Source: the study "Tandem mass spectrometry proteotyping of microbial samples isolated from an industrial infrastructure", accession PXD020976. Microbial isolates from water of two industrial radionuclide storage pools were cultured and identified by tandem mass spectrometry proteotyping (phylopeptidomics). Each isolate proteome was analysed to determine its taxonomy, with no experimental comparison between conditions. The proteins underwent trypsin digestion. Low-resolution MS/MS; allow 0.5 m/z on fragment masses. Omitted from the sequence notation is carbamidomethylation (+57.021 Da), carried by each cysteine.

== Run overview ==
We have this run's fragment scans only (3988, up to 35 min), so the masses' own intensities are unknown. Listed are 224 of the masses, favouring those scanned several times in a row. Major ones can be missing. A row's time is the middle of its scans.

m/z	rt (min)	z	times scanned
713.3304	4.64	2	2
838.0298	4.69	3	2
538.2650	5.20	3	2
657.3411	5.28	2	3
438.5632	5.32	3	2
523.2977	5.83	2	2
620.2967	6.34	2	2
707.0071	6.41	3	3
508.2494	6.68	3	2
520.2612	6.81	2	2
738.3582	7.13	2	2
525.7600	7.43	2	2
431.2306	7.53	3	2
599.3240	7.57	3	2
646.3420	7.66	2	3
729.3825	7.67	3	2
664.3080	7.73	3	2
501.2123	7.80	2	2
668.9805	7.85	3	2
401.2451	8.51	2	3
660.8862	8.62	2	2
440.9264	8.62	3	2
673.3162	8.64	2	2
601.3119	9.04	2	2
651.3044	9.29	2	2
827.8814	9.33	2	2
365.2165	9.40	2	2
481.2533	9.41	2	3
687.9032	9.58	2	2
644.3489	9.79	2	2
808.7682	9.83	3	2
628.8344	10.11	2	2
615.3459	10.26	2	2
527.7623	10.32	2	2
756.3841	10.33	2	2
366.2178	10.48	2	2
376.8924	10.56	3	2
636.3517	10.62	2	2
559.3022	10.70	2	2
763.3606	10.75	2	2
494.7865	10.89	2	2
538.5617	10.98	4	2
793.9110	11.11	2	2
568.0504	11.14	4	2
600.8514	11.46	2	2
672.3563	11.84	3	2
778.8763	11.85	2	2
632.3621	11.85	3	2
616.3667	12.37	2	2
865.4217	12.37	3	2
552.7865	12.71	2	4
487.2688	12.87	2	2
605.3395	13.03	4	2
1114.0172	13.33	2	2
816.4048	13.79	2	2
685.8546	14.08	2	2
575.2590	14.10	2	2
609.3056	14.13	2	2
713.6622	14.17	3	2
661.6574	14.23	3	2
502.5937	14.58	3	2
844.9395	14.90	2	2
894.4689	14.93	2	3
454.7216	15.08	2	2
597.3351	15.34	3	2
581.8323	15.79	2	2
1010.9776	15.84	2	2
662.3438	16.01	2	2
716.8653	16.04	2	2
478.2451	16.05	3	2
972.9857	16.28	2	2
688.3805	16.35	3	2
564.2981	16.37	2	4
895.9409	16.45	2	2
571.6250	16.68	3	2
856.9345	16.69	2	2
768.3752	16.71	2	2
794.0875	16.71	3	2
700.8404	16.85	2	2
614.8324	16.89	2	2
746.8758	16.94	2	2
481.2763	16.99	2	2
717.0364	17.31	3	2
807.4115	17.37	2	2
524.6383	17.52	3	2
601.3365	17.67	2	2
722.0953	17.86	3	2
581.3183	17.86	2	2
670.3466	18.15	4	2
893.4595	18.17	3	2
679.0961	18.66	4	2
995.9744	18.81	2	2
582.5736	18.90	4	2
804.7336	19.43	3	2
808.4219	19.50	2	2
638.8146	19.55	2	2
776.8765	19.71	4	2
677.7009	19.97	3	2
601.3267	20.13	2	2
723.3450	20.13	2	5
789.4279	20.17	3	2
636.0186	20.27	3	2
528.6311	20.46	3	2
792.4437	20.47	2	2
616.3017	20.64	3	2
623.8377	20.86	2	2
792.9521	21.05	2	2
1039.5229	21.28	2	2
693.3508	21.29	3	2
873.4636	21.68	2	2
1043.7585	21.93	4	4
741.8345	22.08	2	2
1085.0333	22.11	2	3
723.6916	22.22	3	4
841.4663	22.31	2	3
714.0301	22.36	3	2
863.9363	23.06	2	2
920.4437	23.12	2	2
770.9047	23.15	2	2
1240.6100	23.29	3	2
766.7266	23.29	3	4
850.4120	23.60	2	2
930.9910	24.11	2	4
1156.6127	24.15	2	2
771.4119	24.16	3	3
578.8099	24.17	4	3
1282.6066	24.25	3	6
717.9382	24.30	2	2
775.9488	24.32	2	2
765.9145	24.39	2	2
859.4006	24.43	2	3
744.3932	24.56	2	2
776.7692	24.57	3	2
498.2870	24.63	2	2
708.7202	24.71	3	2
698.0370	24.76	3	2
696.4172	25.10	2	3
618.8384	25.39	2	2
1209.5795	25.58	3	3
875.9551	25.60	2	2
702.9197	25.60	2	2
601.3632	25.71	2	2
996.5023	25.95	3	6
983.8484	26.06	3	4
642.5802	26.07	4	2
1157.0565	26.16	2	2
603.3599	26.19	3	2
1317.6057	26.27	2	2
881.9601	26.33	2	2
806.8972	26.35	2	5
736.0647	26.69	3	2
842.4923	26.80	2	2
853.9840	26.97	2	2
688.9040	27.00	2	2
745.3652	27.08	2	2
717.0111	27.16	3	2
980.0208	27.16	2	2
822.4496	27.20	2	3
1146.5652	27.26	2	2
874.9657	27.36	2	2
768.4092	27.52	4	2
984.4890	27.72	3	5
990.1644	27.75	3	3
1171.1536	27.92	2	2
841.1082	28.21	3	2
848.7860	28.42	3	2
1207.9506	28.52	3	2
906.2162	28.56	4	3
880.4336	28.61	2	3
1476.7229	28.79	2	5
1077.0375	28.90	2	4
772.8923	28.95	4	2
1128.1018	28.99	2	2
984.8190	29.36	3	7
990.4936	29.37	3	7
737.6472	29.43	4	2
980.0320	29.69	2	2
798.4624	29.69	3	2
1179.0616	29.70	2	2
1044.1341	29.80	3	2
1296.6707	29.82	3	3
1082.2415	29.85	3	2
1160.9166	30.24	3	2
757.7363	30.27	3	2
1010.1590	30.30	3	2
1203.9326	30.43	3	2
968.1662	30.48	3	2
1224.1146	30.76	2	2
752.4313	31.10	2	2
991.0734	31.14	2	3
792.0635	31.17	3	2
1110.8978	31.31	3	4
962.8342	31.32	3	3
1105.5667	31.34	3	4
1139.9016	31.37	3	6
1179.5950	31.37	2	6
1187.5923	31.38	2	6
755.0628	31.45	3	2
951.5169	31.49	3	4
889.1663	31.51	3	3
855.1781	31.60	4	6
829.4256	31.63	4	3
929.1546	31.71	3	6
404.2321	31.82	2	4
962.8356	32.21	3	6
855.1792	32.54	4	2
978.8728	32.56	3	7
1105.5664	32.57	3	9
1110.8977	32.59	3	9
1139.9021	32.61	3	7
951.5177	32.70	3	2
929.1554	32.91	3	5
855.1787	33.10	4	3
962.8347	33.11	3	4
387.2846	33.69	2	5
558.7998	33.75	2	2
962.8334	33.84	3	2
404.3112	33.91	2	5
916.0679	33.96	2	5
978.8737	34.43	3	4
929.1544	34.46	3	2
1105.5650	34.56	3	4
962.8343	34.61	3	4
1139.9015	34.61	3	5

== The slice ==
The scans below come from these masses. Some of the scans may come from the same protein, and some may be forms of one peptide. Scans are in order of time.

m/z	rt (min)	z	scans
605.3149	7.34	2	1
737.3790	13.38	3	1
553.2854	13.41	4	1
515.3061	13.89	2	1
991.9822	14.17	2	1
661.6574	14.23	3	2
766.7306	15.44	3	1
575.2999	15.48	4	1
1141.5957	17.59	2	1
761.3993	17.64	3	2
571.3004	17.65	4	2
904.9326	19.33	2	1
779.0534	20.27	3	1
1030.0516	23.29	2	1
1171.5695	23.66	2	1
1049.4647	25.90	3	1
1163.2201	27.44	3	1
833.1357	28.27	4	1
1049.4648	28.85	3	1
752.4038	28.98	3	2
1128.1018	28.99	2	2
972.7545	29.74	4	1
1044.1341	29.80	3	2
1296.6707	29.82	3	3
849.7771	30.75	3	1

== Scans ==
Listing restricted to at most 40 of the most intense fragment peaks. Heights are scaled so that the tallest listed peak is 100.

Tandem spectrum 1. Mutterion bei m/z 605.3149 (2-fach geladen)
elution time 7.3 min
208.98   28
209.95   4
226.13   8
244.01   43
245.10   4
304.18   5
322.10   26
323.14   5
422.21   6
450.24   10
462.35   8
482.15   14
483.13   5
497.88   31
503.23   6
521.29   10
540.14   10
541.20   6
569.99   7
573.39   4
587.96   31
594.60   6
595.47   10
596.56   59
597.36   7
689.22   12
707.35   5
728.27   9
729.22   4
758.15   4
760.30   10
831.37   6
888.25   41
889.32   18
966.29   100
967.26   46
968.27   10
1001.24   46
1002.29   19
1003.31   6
Peptide call: AHIGAASVSGDPK [secure]
Source protein: Aspartokinase (C0Q88_19665, A0A2A4A8H5, Ralstonia pickettii)
Peaks accounted for: 966.29 -> b11, 596.56 -> p-H2O++, 1001.24 -> y11, 967.26 -> b11 13C, 244.01 -> y2, 888.25 -> y10, 208.98 -> b2, 322.10 -> b3, 1002.29 -> y11 13C, 889.32 -> y10 13C, 689.22 -> y7, 450.24 -> b5, 521.29 -> b6, 760.30 -> y8, 226.13 -> y2-H2O, 569.99 -> y12++, 422.21 -> a5, 831.37 -> y9, 707.35 -> b8, 304.18 -> b3-H2O

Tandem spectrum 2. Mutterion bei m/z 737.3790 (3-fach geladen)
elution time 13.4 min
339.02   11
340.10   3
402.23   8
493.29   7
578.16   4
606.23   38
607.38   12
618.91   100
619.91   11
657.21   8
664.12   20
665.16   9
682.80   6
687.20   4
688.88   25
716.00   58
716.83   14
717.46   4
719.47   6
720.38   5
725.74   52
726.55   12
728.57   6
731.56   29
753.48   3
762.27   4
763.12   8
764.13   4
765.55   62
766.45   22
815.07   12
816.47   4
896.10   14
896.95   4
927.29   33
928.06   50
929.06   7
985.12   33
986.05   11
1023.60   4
Peptide call: QLDPQVVGQEHYEVADRVK [probable]
Source protein: ATP synthase subunit beta (atpD, A0AAW4QE12, Ralstonia pickettii)
Peaks accounted for: 618.91 -> y16+++, 765.55 -> y13++, 716.00 -> y12++, 985.12 -> y17++, 927.29 -> y16++, 731.56 -> p-H2O+++, 896.10 -> b16-H2O++, 815.07 -> y14++, 339.02 -> b3-H2O, 657.21 -> y17+++, 402.23 -> y3, 1023.60 -> b18-H2O++, 816.47 -> y7, 753.48 -> b13-H2O++

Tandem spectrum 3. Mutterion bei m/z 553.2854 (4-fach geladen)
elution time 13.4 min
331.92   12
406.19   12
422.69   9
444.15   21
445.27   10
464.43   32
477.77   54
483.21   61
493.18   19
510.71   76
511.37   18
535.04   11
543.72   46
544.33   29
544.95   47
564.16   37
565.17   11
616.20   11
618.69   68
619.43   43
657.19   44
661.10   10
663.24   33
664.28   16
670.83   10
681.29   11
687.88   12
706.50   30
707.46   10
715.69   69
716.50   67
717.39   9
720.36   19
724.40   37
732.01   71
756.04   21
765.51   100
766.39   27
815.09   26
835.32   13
The same neutral mass as scan 2, at another charge and at about the same time. Recurring here: that scan's y12++, y13++, y14++, y16+++ and y17+++.
Peptide call: QLDPQVVGQEHYEVADRVK [probable]
Source protein: ATP synthase subunit beta (atpD, A0AAW4QE12, Ralstonia pickettii)
Peaks accounted for: 765.51 -> y13++, 510.71 -> y13+++, 715.69 -> y12++, 618.69 -> y16+++, 483.21 -> b9++, 477.77 -> y12+++, 543.72 -> y14+++, 657.19 -> y17+++, 815.09 -> y14++, 616.20 -> b11++, 681.29 -> b6

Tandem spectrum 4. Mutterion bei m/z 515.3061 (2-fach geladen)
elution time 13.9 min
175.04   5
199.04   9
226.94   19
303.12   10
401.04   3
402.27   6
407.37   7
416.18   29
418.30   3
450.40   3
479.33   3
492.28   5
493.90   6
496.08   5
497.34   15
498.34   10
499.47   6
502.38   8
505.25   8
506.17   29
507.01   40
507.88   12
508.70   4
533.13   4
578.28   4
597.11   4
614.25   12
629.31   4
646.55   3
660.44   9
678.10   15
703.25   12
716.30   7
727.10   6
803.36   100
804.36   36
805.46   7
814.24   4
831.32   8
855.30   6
Peptide call: LISSNVLQR [secure]
Source protein: GDSL family lipase (C0Q88_05095, A0A2N4TWK1, Ralstonia pickettii)
Peaks accounted for: 803.36 -> y7, 507.01 -> p-NH3++, 804.36 -> y7 13C, 416.18 -> y3, 506.17 -> p-H2O++, 226.94 -> b2, 614.25 -> b6, 303.12 -> y2, 199.04 -> a2, 716.30 -> y6, 855.30 -> b8, 402.27 -> y7++, 175.04 -> y1, 629.31 -> y5, 401.04 -> b4

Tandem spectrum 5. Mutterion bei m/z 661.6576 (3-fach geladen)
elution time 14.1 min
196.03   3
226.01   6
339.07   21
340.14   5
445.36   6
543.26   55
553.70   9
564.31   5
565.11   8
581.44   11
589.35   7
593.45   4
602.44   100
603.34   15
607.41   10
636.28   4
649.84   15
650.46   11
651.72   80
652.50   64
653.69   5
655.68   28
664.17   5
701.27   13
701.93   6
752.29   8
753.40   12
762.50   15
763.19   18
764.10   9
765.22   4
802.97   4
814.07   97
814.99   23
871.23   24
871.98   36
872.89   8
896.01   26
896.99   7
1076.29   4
Compared with scan 3, the neutral mass is about 227.16 Da lighter. Shifted by that mass, divided by the ion's charge: scan 3's y12++ to 602.44 (y10++ here), y13++ to 651.72 (y11++ here), y14++ to 701.27 (y12++ here), y16+++ to 543.26 (y14+++ here), y17+++ to 581.44 (y15+++ here).
Peptide call: QLDPQVVGQEHYEVADR [secure]
Source protein: ATP synthase subunit beta (atpD, A0AAW4QE12, Ralstonia pickettii)
Peaks accounted for: 602.44 -> y10++, 814.07 -> y14++, 651.72 -> y11++, 543.26 -> y14+++, 655.68 -> p-H2O+++, 896.01 -> b16-H2O++, 871.23 -> y15++ or y7-H2O, 339.07 -> b3-H2O, 762.50 -> b13++ or b7-H2O, 701.27 -> y12++, 753.40 -> b13-H2O++, 581.44 -> y15+++, 607.41 -> b11-H2O++, 752.29 -> y6, 589.35 -> y5, 445.36 -> y7++, 564.31 -> b5-H2O, 593.45 -> y10-H2O++, 802.97 -> b14-H2O++

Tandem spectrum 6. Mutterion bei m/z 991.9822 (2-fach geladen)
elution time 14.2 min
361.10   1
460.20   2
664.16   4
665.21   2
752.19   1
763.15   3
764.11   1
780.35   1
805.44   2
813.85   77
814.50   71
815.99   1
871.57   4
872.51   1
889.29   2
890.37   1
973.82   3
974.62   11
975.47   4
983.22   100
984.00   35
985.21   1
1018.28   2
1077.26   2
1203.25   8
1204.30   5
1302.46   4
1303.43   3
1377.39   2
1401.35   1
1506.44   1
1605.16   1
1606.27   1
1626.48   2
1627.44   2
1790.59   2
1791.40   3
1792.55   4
Peptide call: QLDPQVVGQEHYEVADR [secure]
Source protein: ATP synthase subunit beta (atpD, A0AAW4QE12, Ralstonia pickettii)
Peaks accounted for: 983.22 -> p-H2O++, 813.85 -> y14++, 1203.25 -> y10, 1204.30 -> y10 13C, 1302.46 -> y11, 871.57 -> y15++, 664.16 -> b6-NH3, 1303.43 -> y11 13C, 763.15 -> b7-NH3, 1077.26 -> b10-NH3, 1626.48 -> y14, 1627.44 -> y14 13C, 889.29 -> y7, 460.20 -> y4, 665.21 -> b6-NH3 13C, 764.11 -> b7-NH3 13C, 361.10 -> y3, 890.37 -> y7 13C

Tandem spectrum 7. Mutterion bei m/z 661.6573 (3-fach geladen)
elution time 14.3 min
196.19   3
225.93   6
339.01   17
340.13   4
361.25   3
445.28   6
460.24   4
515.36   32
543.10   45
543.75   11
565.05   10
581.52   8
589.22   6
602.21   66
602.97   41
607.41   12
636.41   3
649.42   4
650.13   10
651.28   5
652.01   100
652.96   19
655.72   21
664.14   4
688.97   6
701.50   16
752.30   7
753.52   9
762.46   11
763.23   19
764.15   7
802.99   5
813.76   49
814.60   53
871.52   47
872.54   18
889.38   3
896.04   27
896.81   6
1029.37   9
Same neutral mass as scan 6, in a different charge state and at about the same time. Shared peaks include that scan's y3, y4, y7, y14++ and y15++.
Peptide call: QLDPQVVGQEHYEVADR [secure]
Source protein: ATP synthase subunit beta (atpD, A0AAW4QE12, Ralstonia pickettii)
Peaks accounted for: 652.01 -> y11++, 602.21 -> y10++, 813.76 -> y14++, 871.52 -> y15++, 543.10 -> y14+++, 896.04 -> b16-H2O++, 655.72 -> p-H2O+++, 701.50 -> y12++, 607.41 -> b11-H2O++, 762.46 -> b13++ or b7-H2O, 753.52 -> b13-H2O++, 581.52 -> y15+++, 752.30 -> y6, 445.28 -> y7++, 688.97 -> b12-H2O++, 589.22 -> y5, 802.99 -> b14-H2O++, 460.24 -> y4, 361.25 -> y3, 889.38 -> y7

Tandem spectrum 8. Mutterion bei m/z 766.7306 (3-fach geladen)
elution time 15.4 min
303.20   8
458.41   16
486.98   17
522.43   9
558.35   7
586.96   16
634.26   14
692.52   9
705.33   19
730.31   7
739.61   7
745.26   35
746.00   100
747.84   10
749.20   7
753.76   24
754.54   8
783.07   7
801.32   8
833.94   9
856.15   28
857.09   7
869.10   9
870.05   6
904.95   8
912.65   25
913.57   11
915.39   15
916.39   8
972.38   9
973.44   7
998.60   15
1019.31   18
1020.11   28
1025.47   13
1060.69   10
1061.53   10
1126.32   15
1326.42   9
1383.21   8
Peptide call: IM[+15.9949]DVLGRPIDEAGPIASDEKR [secure]
Source protein: ATP synthase subunit beta (atpD, A0AAW4QE12, Ralstonia pickettii)
Peaks accounted for: 856.15 -> y16++, 912.65 -> y17++, 705.33 -> y6, 1019.31 -> y19++, 486.98 -> y9++, 458.41 -> y8++, 586.96 -> y11++, 915.39 -> y8, 998.60 -> b19++, 634.26 -> y5, 1025.47 -> y10-H2O, 972.38 -> y9, 692.52 -> b13++, 522.43 -> y10++, 303.20 -> y2, 916.39 -> y8 13C, 973.44 -> y9 13C, 749.20 -> y14++

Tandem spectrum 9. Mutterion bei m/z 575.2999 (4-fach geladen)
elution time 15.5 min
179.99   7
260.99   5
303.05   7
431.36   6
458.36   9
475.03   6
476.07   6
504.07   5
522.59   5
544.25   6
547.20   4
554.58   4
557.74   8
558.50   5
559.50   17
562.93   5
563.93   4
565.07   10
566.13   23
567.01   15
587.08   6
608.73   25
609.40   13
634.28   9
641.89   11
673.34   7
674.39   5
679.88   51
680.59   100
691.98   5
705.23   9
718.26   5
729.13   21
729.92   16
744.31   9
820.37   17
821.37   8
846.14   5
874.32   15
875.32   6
The same neutral mass as scan 8, in a different charge state and at about the same time. The peaks in common include scan 8's y2, y5, y6 and y8++.
Peptide call: IM[+15.9949]DVLGRPIDEAGPIASDEKR [secure]
Source protein: ATP synthase subunit beta (atpD, A0AAW4QE12, Ralstonia pickettii)
Peaks accounted for: 679.88 -> y19+++, 608.73 -> y17+++, 729.13 -> y20+++, 641.89 -> y18+++, 458.36 -> y8++, 705.23 -> y6, 634.28 -> y5, 303.05 -> y2, 475.03 -> b4, 260.99 -> b2, 547.20 -> y4

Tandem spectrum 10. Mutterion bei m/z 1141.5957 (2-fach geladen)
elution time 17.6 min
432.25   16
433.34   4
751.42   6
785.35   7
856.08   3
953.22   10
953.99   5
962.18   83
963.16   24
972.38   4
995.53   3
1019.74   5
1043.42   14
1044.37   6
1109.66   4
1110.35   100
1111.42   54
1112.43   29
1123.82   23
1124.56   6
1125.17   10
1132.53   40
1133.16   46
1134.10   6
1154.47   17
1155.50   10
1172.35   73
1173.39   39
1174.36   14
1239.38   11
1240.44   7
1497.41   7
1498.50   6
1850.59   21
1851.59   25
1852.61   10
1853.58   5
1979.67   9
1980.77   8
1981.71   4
Relative to scan 8, the neutral mass is about 15.99 Da lighter. Shared peaks include that scan's y9, y16++ and y19++.
Peptide call: IMDVLGRPIDEAGPIASDEKR [secure]
Source protein: ATP synthase subunit beta (atpD, A0AAW4QE12, Ralstonia pickettii)
Peaks accounted for: 1110.35 -> b10, 962.18 -> y18++, 1172.35 -> y11, 1111.42 -> b10 13C, 1132.53 -> p-H2O++, 1173.39 -> y11 13C, 1851.59 -> b18 13C, 1850.59 -> b18, 1154.47 -> y11-H2O, 432.25 -> y3, 1043.42 -> y10, 1239.38 -> b11, 1155.50 -> y11-H2O 13C, 953.22 -> y18-H2O++ or y18-NH3++, 1979.67 -> b19, 1980.77 -> b19 13C, 1240.44 -> b11 13C, 785.35 -> b7, 1497.41 -> y14, 1044.37 -> y10 13C, 1498.50 -> y14 13C, 1019.74 -> y19++, 972.38 -> y9, 433.34 -> y3 13C, 856.08 -> y16++, 995.53 -> b9

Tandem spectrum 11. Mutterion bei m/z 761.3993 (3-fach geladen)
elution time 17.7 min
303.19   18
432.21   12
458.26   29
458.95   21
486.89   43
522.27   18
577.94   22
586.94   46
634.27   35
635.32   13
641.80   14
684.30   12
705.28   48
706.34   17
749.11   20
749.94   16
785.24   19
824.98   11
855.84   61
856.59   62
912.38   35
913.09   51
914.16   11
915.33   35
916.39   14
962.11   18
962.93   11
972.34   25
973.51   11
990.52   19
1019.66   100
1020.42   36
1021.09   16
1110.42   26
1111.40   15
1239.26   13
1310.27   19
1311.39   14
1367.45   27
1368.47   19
The same neutral mass as scan 10, in a different charge state and at about the same time. Recurring here: that scan's b7, b10, b11, y3, y9, y16++, y18++ and y19++.
Peptide call: IMDVLGRPIDEAGPIASDEKR [secure]
Source protein: ATP synthase subunit beta (atpD, A0AAW4QE12, Ralstonia pickettii)
Peaks accounted for: 1019.66 -> y19++, 855.84 -> y16++, 705.28 -> y6, 586.94 -> y11++, 486.89 -> y9++, 912.38 -> y17++, 634.27 -> y5, 915.33 -> y8, 458.26 -> y8++, 1367.45 -> b13, 1110.42 -> b10, 972.34 -> y9, 458.95 -> b4, 749.11 -> y14++, 990.52 -> b19++, 1368.47 -> b13 13C, 785.24 -> b7, 1310.27 -> b12, 303.19 -> y2, 962.11 -> y18++, 522.27 -> y10++, 706.34 -> y6 13C, 1111.40 -> b10 13C, 1311.39 -> b12 13C, 641.80 -> y18+++, 916.39 -> y8 13C, 1239.26 -> b11, 635.32 -> y5 13C, 432.21 -> y3, 684.30 -> b13++, 973.51 -> y9 13C, 824.98 -> b16++

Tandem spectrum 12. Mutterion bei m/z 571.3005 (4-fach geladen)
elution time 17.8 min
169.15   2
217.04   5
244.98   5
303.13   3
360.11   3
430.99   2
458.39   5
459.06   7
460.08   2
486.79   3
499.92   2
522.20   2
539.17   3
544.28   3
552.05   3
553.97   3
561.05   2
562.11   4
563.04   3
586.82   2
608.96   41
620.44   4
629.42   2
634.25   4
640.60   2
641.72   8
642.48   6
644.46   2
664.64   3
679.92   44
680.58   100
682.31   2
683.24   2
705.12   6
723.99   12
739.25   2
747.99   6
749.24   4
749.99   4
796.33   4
The same neutral mass as scan 11, in a different charge state and at about the same time. Recurring here: scan 11's b4, y2, y5, y10++, y11++, y14++ and y18+++.
Peptide call: IMDVLGRPIDEAGPIASDEKR [secure]
Source protein: ATP synthase subunit beta (atpD, A0AAW4QE12, Ralstonia pickettii)
Peaks accounted for: 679.92 -> y19+++, 608.96 -> y17+++, 723.99 -> b14-H2O++ or y20+++, 641.72 -> y18+++, 459.06 -> b4, 217.04 -> a2, 244.98 -> b2, 749.24 -> y14++, 634.25 -> y5, 303.13 -> y2, 360.11 -> b3, 522.20 -> y10++, 460.08 -> b4 13C, 586.82 -> y11++

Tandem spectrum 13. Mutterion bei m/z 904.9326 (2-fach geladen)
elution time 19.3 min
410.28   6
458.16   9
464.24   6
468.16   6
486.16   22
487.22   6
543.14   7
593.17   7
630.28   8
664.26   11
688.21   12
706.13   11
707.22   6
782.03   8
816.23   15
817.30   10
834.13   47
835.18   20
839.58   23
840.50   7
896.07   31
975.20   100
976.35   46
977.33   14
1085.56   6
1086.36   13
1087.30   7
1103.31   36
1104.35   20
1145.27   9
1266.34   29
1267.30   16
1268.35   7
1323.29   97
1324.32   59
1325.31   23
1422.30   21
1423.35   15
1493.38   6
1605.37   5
Peptide call: MPSAVGYQPTLAEEMGK [secure]
Source protein: ATP synthase subunit beta (atpD, A0AAW4QE12, Ralstonia pickettii)
Peaks accounted for: 975.20 -> y9, 1323.29 -> y12, 1324.32 -> y12 13C, 834.13 -> b8, 976.35 -> y9 13C, 1103.31 -> y10, 896.07 -> p-H2O++, 1266.34 -> y11, 839.58 -> y16++, 486.16 -> b5, 1422.30 -> y13, 835.18 -> b8 13C, 1104.35 -> y10 13C, 1267.30 -> y11 13C, 816.23 -> b8-H2O, 1423.35 -> y13 13C, 1086.36 -> y10-NH3, 688.21 -> b7-H2O, 706.13 -> b7, 664.26 -> y6, 817.30 -> b8-H2O 13C, 458.16 -> a5, 1145.27 -> b11, 593.17 -> y5, 543.14 -> b6, 1087.30 -> y10-NH3 13C, 1493.38 -> y14, 707.22 -> b7 13C, 487.22 -> b5 13C, 468.16 -> b5-H2O, 464.24 -> y4, 1605.37 -> b15

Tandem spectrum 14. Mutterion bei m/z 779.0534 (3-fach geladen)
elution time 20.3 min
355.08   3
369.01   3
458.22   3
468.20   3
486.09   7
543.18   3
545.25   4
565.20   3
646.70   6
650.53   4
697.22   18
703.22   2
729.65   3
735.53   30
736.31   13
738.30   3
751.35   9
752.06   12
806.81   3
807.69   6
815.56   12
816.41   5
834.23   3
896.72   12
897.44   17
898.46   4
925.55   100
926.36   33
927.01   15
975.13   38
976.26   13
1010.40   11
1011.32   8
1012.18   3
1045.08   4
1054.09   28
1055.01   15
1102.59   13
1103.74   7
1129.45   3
Relative to scan 13, the neutral mass is about 526.29 Da heavier. Shared peaks include scan 13's b5, b6 and b8.
Peptide call: MPSAVGYQPTLAEEMGKLQER [secure]
Source protein: ATP synthase subunit beta (atpD, A0AAW4QE12, Ralstonia pickettii)
Peaks accounted for: 925.55 -> y16++, 975.13 -> y17++, 735.53 -> y20+++, 1054.09 -> y19++, 697.22 -> y19-H2O+++, 897.44 -> y15++, 1102.59 -> y20++ or y9-NH3, 815.56 -> y14++, 1010.40 -> y18++, 751.35 -> y13++, 486.09 -> b5, 650.53 -> y17+++, 1045.08 -> y19-H2O++, 545.25 -> y4, 458.22 -> a5, 834.23 -> b8, 543.18 -> b6, 468.20 -> b5-H2O

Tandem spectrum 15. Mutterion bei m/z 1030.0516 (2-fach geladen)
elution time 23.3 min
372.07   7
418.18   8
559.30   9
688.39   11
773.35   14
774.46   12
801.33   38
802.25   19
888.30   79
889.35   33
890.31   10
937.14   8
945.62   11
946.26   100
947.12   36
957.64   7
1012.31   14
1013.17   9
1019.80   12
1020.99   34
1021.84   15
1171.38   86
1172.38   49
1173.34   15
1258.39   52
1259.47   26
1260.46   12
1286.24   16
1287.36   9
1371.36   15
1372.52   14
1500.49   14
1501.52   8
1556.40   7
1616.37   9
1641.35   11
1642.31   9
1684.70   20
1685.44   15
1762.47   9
Peptide call: APKFDELSPSVDLLETGIK [secure]
Source protein: ATP synthase subunit beta (atpD, A0AAW4QE12, Ralstonia pickettii)
Peaks accounted for: 946.26 -> y17++, 1171.38 -> y11 or b11, 888.30 -> y8 or b8, 1258.39 -> y12, 801.33 -> b7, 1020.99 -> p-H2O++, 1259.47 -> y12 13C, 802.25 -> b7 13C, 1286.24 -> b12, 1371.36 -> y13, 1500.49 -> y14, 773.35 -> y7, 1372.52 -> y13 13C, 688.39 -> b6, 1762.47 -> y16, 1287.36 -> b12 13C, 559.30 -> b5, 1501.52 -> y14 13C, 418.18 -> y4

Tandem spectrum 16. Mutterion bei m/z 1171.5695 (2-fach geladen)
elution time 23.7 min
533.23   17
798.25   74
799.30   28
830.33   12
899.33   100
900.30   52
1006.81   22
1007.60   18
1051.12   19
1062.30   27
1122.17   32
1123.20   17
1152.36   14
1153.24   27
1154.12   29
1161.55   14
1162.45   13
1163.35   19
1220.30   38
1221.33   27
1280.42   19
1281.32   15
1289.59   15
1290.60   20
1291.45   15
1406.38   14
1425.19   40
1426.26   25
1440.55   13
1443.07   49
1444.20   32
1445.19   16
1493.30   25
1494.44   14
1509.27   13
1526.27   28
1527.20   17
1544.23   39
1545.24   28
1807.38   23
Peptide call: MVVFGDSLSDAGTYTPAAAAVGGGK [probable]
Source protein: GDSL family lipase (C0Q88_05095, A0A2N4TWK1, Ralstonia pickettii)
Peaks accounted for: 899.33 -> y11, 798.25 -> y10, 900.30 -> y11 13C, 1544.23 -> b15, 1220.30 -> y14, 1122.17 -> b11, 799.30 -> y10 13C, 1526.27 -> b15-H2O, 1545.24 -> b15 13C, 1062.30 -> y12, 1221.33 -> y14 13C, 1493.30 -> y17, 1006.81 -> y22++, 1280.42 -> b13, 1163.35 -> y13, 1051.12 -> b10, 1123.20 -> b11 13C, 1527.20 -> b15-H2O 13C, 1281.32 -> b13 13C, 1406.38 -> y16, 1494.44 -> y17 13C

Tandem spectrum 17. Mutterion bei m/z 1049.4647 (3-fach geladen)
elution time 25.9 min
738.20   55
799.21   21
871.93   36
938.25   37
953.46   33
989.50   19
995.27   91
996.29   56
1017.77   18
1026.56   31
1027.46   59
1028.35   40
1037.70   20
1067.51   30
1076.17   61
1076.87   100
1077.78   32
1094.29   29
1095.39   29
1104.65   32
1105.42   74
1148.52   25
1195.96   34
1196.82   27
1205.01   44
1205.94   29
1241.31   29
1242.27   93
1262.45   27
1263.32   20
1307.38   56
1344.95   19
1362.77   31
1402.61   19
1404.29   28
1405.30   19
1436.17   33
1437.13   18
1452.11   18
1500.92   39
Peptide call: MLVDGECDHLPEQAFYM[+15.9949]VGSIDEAFEK [secure]
Source protein: ATP synthase subunit beta (atpD, A0AAW4QE12, Ralstonia pickettii)
Peaks accounted for: 1076.87 -> b18++, 995.27 -> y9, 996.29 -> y9 13C, 738.20 -> y6, 1205.01 -> b21++, 1500.92 -> b26++, 938.25 -> y8, 871.93 -> b15++, 1436.17 -> b25++, 953.46 -> b16++, 1104.65 -> b19++, 1026.56 -> b17++, 1362.77 -> b24++, 1067.51 -> b18-H2O++, 1094.29 -> y10, 1241.31 -> y11, 1404.29 -> y12, 1262.45 -> b22++, 1148.52 -> b20++, 1405.30 -> y12 13C, 1344.95 -> y23++, 1017.77 -> b17-H2O++, 1452.11 -> y25++

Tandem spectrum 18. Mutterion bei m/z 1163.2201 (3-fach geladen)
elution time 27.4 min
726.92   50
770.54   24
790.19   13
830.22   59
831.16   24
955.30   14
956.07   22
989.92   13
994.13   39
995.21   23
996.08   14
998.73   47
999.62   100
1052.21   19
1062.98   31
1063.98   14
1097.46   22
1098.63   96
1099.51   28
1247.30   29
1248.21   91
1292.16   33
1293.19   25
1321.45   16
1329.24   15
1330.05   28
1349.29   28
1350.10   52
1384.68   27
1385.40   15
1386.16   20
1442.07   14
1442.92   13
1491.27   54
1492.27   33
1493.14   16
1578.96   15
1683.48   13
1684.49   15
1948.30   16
Peptide call: NDVNYLAGFGGALAQSPSDASPEEGPLPGDLETAK [probable]
Source protein: Flavoprotein WrbA (C0Q88_16415, A0A1C0XGK4, Ralstonia pickettii)
Peaks accounted for: 1098.63 -> y22++, 830.22 -> y8, 1491.27 -> b15, 1350.10 -> y28++, 726.92 -> y14++, 998.73 -> y20++, 994.13 -> b9, 1492.27 -> b15 13C, 1292.16 -> b13, 1062.98 -> y21++, 1247.30 -> y26++, 1384.68 -> y29++, 1293.19 -> b13 13C, 831.16 -> y8 13C, 995.21 -> b9 13C, 1097.46 -> y11, 1321.45 -> y27++, 1329.24 -> b27++, 955.30 -> y19++, 1442.07 -> y30++, 790.19 -> b7, 989.92 -> y20-H2O++

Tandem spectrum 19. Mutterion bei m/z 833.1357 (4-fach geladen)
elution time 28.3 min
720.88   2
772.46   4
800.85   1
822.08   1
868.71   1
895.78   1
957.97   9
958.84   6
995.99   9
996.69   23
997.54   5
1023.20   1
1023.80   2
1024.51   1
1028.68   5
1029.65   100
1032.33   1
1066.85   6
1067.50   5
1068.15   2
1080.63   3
Peptide call: MLVDGECDHLPEQAFYMVGSIDEAFEKAK [probable]
Source protein: ATP synthase subunit beta (atpD, A0AAW4QE12, Ralstonia pickettii)
Peaks accounted for: 957.97 -> y25+++, 1080.63 -> y19++

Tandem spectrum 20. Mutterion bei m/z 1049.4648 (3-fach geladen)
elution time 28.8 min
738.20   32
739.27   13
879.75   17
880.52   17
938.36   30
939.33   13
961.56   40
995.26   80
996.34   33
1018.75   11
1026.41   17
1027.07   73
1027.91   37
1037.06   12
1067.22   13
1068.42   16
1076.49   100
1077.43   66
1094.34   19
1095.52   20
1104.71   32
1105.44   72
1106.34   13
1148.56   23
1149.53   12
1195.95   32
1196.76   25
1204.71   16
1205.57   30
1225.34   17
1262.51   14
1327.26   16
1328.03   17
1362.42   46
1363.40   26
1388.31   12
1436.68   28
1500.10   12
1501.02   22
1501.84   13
The same precursor as scan 17, but 3 min later. A modification may sit on another residue here, which would move the fragments between the two sites. Shared peaks include that scan's b20++, b22++, b24++, b26++, y6, y8, y9 and y10.
Peptide call: M[+15.9949]LVDGECDHLPEQAFYMVGSIDEAFEK [secure]
Source protein: ATP synthase subunit beta (atpD, A0AAW4QE12, Ralstonia pickettii)
Peaks accounted for: 1076.49 -> b18++, 995.26 -> y9, 1027.07 -> b17++, 1105.44 -> b19++, 1362.42 -> b24++, 961.56 -> b16++, 996.34 -> y9 13C, 738.20 -> y6, 1195.95 -> b21-H2O++, 938.36 -> y8, 1148.56 -> b20++, 1501.02 -> b26++, 1094.34 -> y10, 879.75 -> b15++, 1225.34 -> y11, 1262.51 -> b22++, 939.33 -> y8 13C, 739.27 -> y6 13C, 1500.10 -> y26++

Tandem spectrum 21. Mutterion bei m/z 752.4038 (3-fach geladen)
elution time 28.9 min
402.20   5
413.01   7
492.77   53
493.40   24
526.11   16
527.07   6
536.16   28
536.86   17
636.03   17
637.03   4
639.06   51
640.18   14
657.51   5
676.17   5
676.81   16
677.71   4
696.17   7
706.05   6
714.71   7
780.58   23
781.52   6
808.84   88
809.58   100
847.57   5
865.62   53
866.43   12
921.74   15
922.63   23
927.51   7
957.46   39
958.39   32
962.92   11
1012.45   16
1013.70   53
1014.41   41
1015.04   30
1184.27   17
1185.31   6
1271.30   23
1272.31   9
Peptide call: DIIAILGMDELSPEDKLAVGR [secure]
Source protein: ATP synthase subunit beta (atpD, A0AAW4QE12, Ralstonia pickettii)
Peaks accounted for: 808.84 -> y15++, 1013.70 -> y19++, 865.62 -> y16++, 492.77 -> y9++, 639.06 -> b6, 957.46 -> y18++, 536.16 -> y10++ or b10++, 780.58 -> y14++, 1271.30 -> b12, 636.03 -> b12++, 1184.27 -> y11 or b11, 1012.45 -> b19++, 526.11 -> b5, 921.74 -> y17++, 640.18 -> b6 13C, 962.92 -> b18++, 1272.31 -> b12 13C, 696.17 -> b7, 413.01 -> b4, 927.51 -> b17++, 714.71 -> y13++, 527.07 -> b5 13C, 657.51 -> y12++, 402.20 -> y4

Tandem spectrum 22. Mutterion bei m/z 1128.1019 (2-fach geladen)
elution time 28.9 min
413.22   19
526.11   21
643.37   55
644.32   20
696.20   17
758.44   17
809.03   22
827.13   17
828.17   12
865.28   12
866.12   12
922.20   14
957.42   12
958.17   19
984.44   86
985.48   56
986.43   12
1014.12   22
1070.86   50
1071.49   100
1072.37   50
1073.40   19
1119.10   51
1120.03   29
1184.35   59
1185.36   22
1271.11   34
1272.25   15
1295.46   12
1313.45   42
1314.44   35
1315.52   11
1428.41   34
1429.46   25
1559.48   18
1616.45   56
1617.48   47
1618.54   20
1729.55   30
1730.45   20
Same neutral mass as scan 21, at another charge and at about the same time. The peaks in common include scan 21's b4, b5, b7, y16++, y17++, y18++ and y19++.
Peptide call: DIIAILGMDELSPEDKLAVGR [secure]
Source protein: ATP synthase subunit beta (atpD, A0AAW4QE12, Ralstonia pickettii)
Peaks accounted for: 1071.49 -> y10, 984.44 -> y9, 1184.35 -> y11 or b11, 1616.45 -> y15, 985.48 -> y9 13C, 643.37 -> y6, 1119.10 -> p-H2O++, 1070.86 -> y20++, 1072.37 -> y10 13C, 1617.48 -> y15 13C, 1313.45 -> y12, 1314.44 -> y12 13C, 1428.41 -> y13, 1729.55 -> y16, 1429.46 -> y13 13C, 809.03 -> b8-H2O or y15++, 1014.12 -> y19++, 526.11 -> b5, 644.32 -> y6 13C, 1730.45 -> y16 13C, 413.22 -> b4, 1559.48 -> y14, 827.13 -> b8, 758.44 -> y7, 696.20 -> b7, 922.20 -> y17++, 1295.46 -> y12-H2O, 865.28 -> y16++, 957.42 -> y18++

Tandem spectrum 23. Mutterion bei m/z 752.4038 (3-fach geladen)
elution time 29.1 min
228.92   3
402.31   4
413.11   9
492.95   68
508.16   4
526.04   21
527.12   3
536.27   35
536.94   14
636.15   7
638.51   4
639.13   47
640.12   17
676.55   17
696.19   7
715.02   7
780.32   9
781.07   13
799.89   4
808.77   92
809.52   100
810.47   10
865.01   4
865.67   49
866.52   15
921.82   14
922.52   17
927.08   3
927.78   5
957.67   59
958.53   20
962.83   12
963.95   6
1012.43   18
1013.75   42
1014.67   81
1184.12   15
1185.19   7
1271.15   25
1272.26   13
The same precursor as scan 21 and at about the same time. Recurring here: that scan's y9++, y13++, y14++, y15++, y16++, y17++, y18++ and y19++.
Peptide call: DIIAILGMDELSPEDKLAVGR [secure]
Source protein: ATP synthase subunit beta (atpD, A0AAW4QE12, Ralstonia pickettii)
Peaks accounted for: 808.77 -> y15++, 492.95 -> y9++, 957.67 -> y18++, 865.67 -> y16++, 639.13 -> b6, 1013.75 -> y19++, 536.27 -> y10++ or b10++, 526.04 -> b5, 1012.43 -> b19++, 676.55 -> y19+++, 640.12 -> b6 13C, 921.82 -> y17++, 962.83 -> b18++, 413.11 -> b4, 780.32 -> y14++, 636.15 -> b12++, 715.02 -> y13++, 696.19 -> b7, 927.78 -> b17++, 799.89 -> y15-H2O++, 638.51 -> y18+++, 508.16 -> b5-H2O, 527.12 -> b5 13C, 228.92 -> b2

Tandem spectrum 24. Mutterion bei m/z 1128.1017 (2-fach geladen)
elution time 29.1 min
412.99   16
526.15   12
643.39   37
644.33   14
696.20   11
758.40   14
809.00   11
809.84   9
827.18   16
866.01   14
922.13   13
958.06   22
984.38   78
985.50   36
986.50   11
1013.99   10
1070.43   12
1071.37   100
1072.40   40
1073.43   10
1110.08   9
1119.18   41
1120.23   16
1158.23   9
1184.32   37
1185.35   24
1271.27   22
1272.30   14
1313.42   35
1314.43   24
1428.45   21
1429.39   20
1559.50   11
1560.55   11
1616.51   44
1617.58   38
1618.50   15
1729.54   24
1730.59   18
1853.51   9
The same precursor as scan 22 and at about the same time. Recurring here: that scan's y12, y13, y14, y15, y16, y17++, y19++ and y20++.
Peptide call: DIIAILGMDELSPEDKLAVGR [secure]
Source protein: ATP synthase subunit beta (atpD, A0AAW4QE12, Ralstonia pickettii)
Peaks accounted for: 1071.37 -> y10, 984.38 -> y9, 1616.51 -> y15, 1119.18 -> p-H2O++, 1072.40 -> y10 13C, 1617.58 -> y15 13C, 643.39 -> y6, 1184.32 -> y11 or b11, 985.50 -> y9 13C, 1313.42 -> y12, 1729.54 -> y16, 1314.43 -> y12 13C, 1271.27 -> b12, 1428.45 -> y13, 1429.39 -> y13 13C, 1730.59 -> y16 13C, 827.18 -> b8, 412.99 -> b4, 1272.30 -> b12 13C, 758.40 -> y7, 644.33 -> y6 13C, 922.13 -> y17++, 1070.43 -> y20++, 526.15 -> b5, 1559.50 -> y14, 1560.55 -> y14 13C, 809.00 -> b8-H2O or y15++, 696.20 -> b7, 1013.99 -> y19++, 1853.51 -> b17

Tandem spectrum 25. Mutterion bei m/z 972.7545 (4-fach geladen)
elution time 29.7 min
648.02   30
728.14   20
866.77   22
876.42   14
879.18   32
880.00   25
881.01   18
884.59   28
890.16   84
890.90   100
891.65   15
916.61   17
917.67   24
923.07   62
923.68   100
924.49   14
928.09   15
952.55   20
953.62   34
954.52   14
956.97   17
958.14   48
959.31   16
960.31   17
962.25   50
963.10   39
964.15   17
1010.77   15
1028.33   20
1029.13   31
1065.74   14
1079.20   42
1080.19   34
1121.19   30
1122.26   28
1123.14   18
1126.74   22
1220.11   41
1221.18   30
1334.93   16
Peptide call: TGSITSIQAVYVPADDLTDPSPATTFLHLDSTVVLSR [probable]
Source protein: ATP synthase subunit beta (atpD, A0AAW4QE12, Ralstonia pickettii)
Peaks accounted for: 890.16 -> y25+++, 923.07 -> y26+++, 958.14 -> b10, 1079.20 -> y20++, 1121.19 -> b11, 1028.33 -> y19++, 916.61 -> b18++, 959.31 -> b10 13C, 1334.93 -> y25++, 876.42 -> y8

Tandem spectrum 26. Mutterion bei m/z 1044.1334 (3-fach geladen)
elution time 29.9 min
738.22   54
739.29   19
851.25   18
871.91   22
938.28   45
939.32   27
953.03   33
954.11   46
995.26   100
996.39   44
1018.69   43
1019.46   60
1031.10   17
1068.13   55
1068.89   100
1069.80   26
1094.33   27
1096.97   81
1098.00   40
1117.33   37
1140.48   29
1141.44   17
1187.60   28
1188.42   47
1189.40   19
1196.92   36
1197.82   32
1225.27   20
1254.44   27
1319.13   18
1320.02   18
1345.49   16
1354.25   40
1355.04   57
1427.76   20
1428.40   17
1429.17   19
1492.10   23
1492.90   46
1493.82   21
Relative to scan 17, this peptide measures about 15.99 Da lighter. Shared peaks include that scan's b15++, b16++, y6, y8, y9 and y10. Shifted by that mass, divided by the ion's charge: scan 17's b17++ to 1018.69, b18++ to 1068.89, b19++ to 1096.97, b20++ to 1140.48, b21++ to 1196.92.
Peptide call: MLVDGECDHLPEQAFYMVGSIDEAFEK [probable]
Source protein: ATP synthase subunit beta (atpD, A0AAW4QE12, Ralstonia pickettii)
Peaks accounted for: 1068.89 -> b18++, 995.26 -> y9, 1096.97 -> b19++, 1355.04 -> b24++, 738.22 -> y6, 1492.90 -> b26++, 938.28 -> y8, 996.39 -> y9 13C, 1018.69 -> b17++, 1196.92 -> b21++, 953.03 -> b16++, 1140.48 -> b20++, 1094.33 -> y10, 939.32 -> y8 13C, 1254.44 -> b22++, 871.91 -> b15++, 1225.27 -> y11, 739.29 -> y6 13C, 1319.13 -> b23++, 851.25 -> y7, 1428.40 -> b25++, 1345.49 -> b24-H2O++

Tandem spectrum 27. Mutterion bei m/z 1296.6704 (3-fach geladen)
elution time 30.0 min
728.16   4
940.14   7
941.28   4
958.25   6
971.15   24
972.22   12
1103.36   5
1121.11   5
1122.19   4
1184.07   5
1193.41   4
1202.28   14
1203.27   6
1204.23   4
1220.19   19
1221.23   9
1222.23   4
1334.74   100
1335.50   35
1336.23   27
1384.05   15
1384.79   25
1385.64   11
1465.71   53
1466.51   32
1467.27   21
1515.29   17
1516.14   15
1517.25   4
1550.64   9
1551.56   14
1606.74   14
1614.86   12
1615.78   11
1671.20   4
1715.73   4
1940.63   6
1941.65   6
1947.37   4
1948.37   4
Same neutral mass as scan 25, in a different charge state and at about the same time. Shared peaks include scan 25's b10, b11 and y25++.
Peptide call: TGSITSIQAVYVPADDLTDPSPATTFLHLDSTVVLSR [probable]
Source protein: ATP synthase subunit beta (atpD, A0AAW4QE12, Ralstonia pickettii)
Peaks accounted for: 1334.74 -> y25++, 1465.71 -> y27++, 971.15 -> y9-H2O or y18++, 1220.19 -> b12, 1515.29 -> y28++, 1384.05 -> y26++, 1202.28 -> b12-H2O, 1614.86 -> y30++, 1221.23 -> b12 13C, 1550.64 -> y29++, 940.14 -> b10-H2O, 1940.63 -> y18, 958.25 -> b10, 1941.65 -> y18 13C, 1121.11 -> b11, 1103.36 -> b11-H2O, 1193.41 -> y22++, 1122.19 -> b11 13C, 1671.20 -> y31++

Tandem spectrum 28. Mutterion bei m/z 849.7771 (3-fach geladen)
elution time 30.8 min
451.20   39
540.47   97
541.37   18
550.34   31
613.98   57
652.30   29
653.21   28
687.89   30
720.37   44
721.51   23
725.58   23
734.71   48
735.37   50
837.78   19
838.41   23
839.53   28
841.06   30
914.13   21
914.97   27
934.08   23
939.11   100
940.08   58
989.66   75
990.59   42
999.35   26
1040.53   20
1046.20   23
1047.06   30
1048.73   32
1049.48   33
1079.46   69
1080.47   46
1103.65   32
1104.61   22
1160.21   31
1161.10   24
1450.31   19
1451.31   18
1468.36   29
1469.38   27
Peptide call: EVLDLTPSHTLDFPDFGLVYLR [secure]
Source protein: Aldoketomutase (gloA_1, A0A2P4RMC3, Ralstonia pickettii)
Peaks accounted for: 939.11 -> y16++, 540.47 -> y9++, 989.66 -> y17++, 1079.46 -> y9, 613.98 -> y10++, 734.71 -> b13++, 1080.47 -> y9 13C, 720.37 -> y6, 451.20 -> y3, 1049.48 -> b19++, 1103.65 -> y19++, 550.34 -> y4, 1160.21 -> y20++, 841.06 -> b15++, 652.30 -> b12-H2O++, 999.35 -> b18++, 1046.20 -> y18++, 721.51 -> y6 13C, 934.08 -> b17-H2O++, 837.78 -> y14-H2O++

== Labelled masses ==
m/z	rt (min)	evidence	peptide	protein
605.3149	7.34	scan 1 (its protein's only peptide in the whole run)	AHIGAASVSGDPK	Aspartokinase (A0A2A4A8H5) (rests on one peptide)
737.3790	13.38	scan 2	QLDPQVVGQEHYEVADRVK	atpD
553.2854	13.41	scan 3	QLDPQVVGQEHYEVADRVK	atpD
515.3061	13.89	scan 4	LISSNVLQR	GDSL family lipase (A0A2N4TWK1)
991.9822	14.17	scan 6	QLDPQVVGQEHYEVADR	atpD
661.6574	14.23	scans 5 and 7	QLDPQVVGQEHYEVADR	atpD
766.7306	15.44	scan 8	IM[+15.9949]DVLGRPIDEAGPIASDEKR	atpD
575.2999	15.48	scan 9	IM[+15.9949]DVLGRPIDEAGPIASDEKR	atpD
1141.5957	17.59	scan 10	IMDVLGRPIDEAGPIASDEKR	atpD
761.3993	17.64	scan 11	IMDVLGRPIDEAGPIASDEKR	atpD
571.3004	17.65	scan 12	IMDVLGRPIDEAGPIASDEKR	atpD
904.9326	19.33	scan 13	MPSAVGYQPTLAEEMGK	atpD
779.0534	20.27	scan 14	MPSAVGYQPTLAEEMGKLQER	atpD
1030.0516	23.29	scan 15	APKFDELSPSVDLLETGIK	atpD
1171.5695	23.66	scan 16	MVVFGDSLSDAGTYTPAAAAVGGGK	GDSL family lipase (A0A2N4TWK1)
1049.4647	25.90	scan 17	MLVDGECDHLPEQAFYM[+15.9949]VGSIDEAFEK	atpD
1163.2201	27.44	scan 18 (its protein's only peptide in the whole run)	NDVNYLAGFGGALAQSPSDASPEEGPLPGDLETAK	Flavoprotein WrbA (A0A1C0XGK4) (rests on one peptide)
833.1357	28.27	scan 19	MLVDGECDHLPEQAFYMVGSIDEAFEKAK	atpD
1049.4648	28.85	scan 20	M[+15.9949]LVDGECDHLPEQAFYMVGSIDEAFEK	atpD
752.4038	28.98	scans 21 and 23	DIIAILGMDELSPEDKLAVGR	atpD
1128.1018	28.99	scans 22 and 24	DIIAILGMDELSPEDKLAVGR	atpD
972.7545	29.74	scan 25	TGSITSIQAVYVPADDLTDPSPATTFLHLDSTVVLSR	atpD
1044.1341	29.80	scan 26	MLVDGECDHLPEQAFYMVGSIDEAFEK	atpD
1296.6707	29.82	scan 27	TGSITSIQAVYVPADDLTDPSPATTFLHLDSTVVLSR	atpD
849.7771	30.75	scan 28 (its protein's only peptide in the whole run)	EVLDLTPSHTLDFPDFGLVYLR	Aldoketomutase (A0A2P4RMC3) (rests on one peptide)

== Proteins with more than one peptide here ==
- Scans 2, 3, 5, 6, 7, 8, 9, 10, 11, 12, 13, 14, 15, 17, 19, 20, 21, 22, 23, 24, 25, 26 and 27: 10 peptides of ATP synthase subunit beta (atpD, A0AAW4QE12, Ralstonia pickettii). These scans cover residues 96-116, 122-140, 270-290, 296-332, 352-370, 381-401 and 438-466 of its 469 residues.
- Scans 4 and 16: 2 peptides of GDSL family lipase (C0Q88_05095, A0A2N4TWK1, Ralstonia pickettii). These scans cover residues 41-65 and 332-340 of its 348 residues.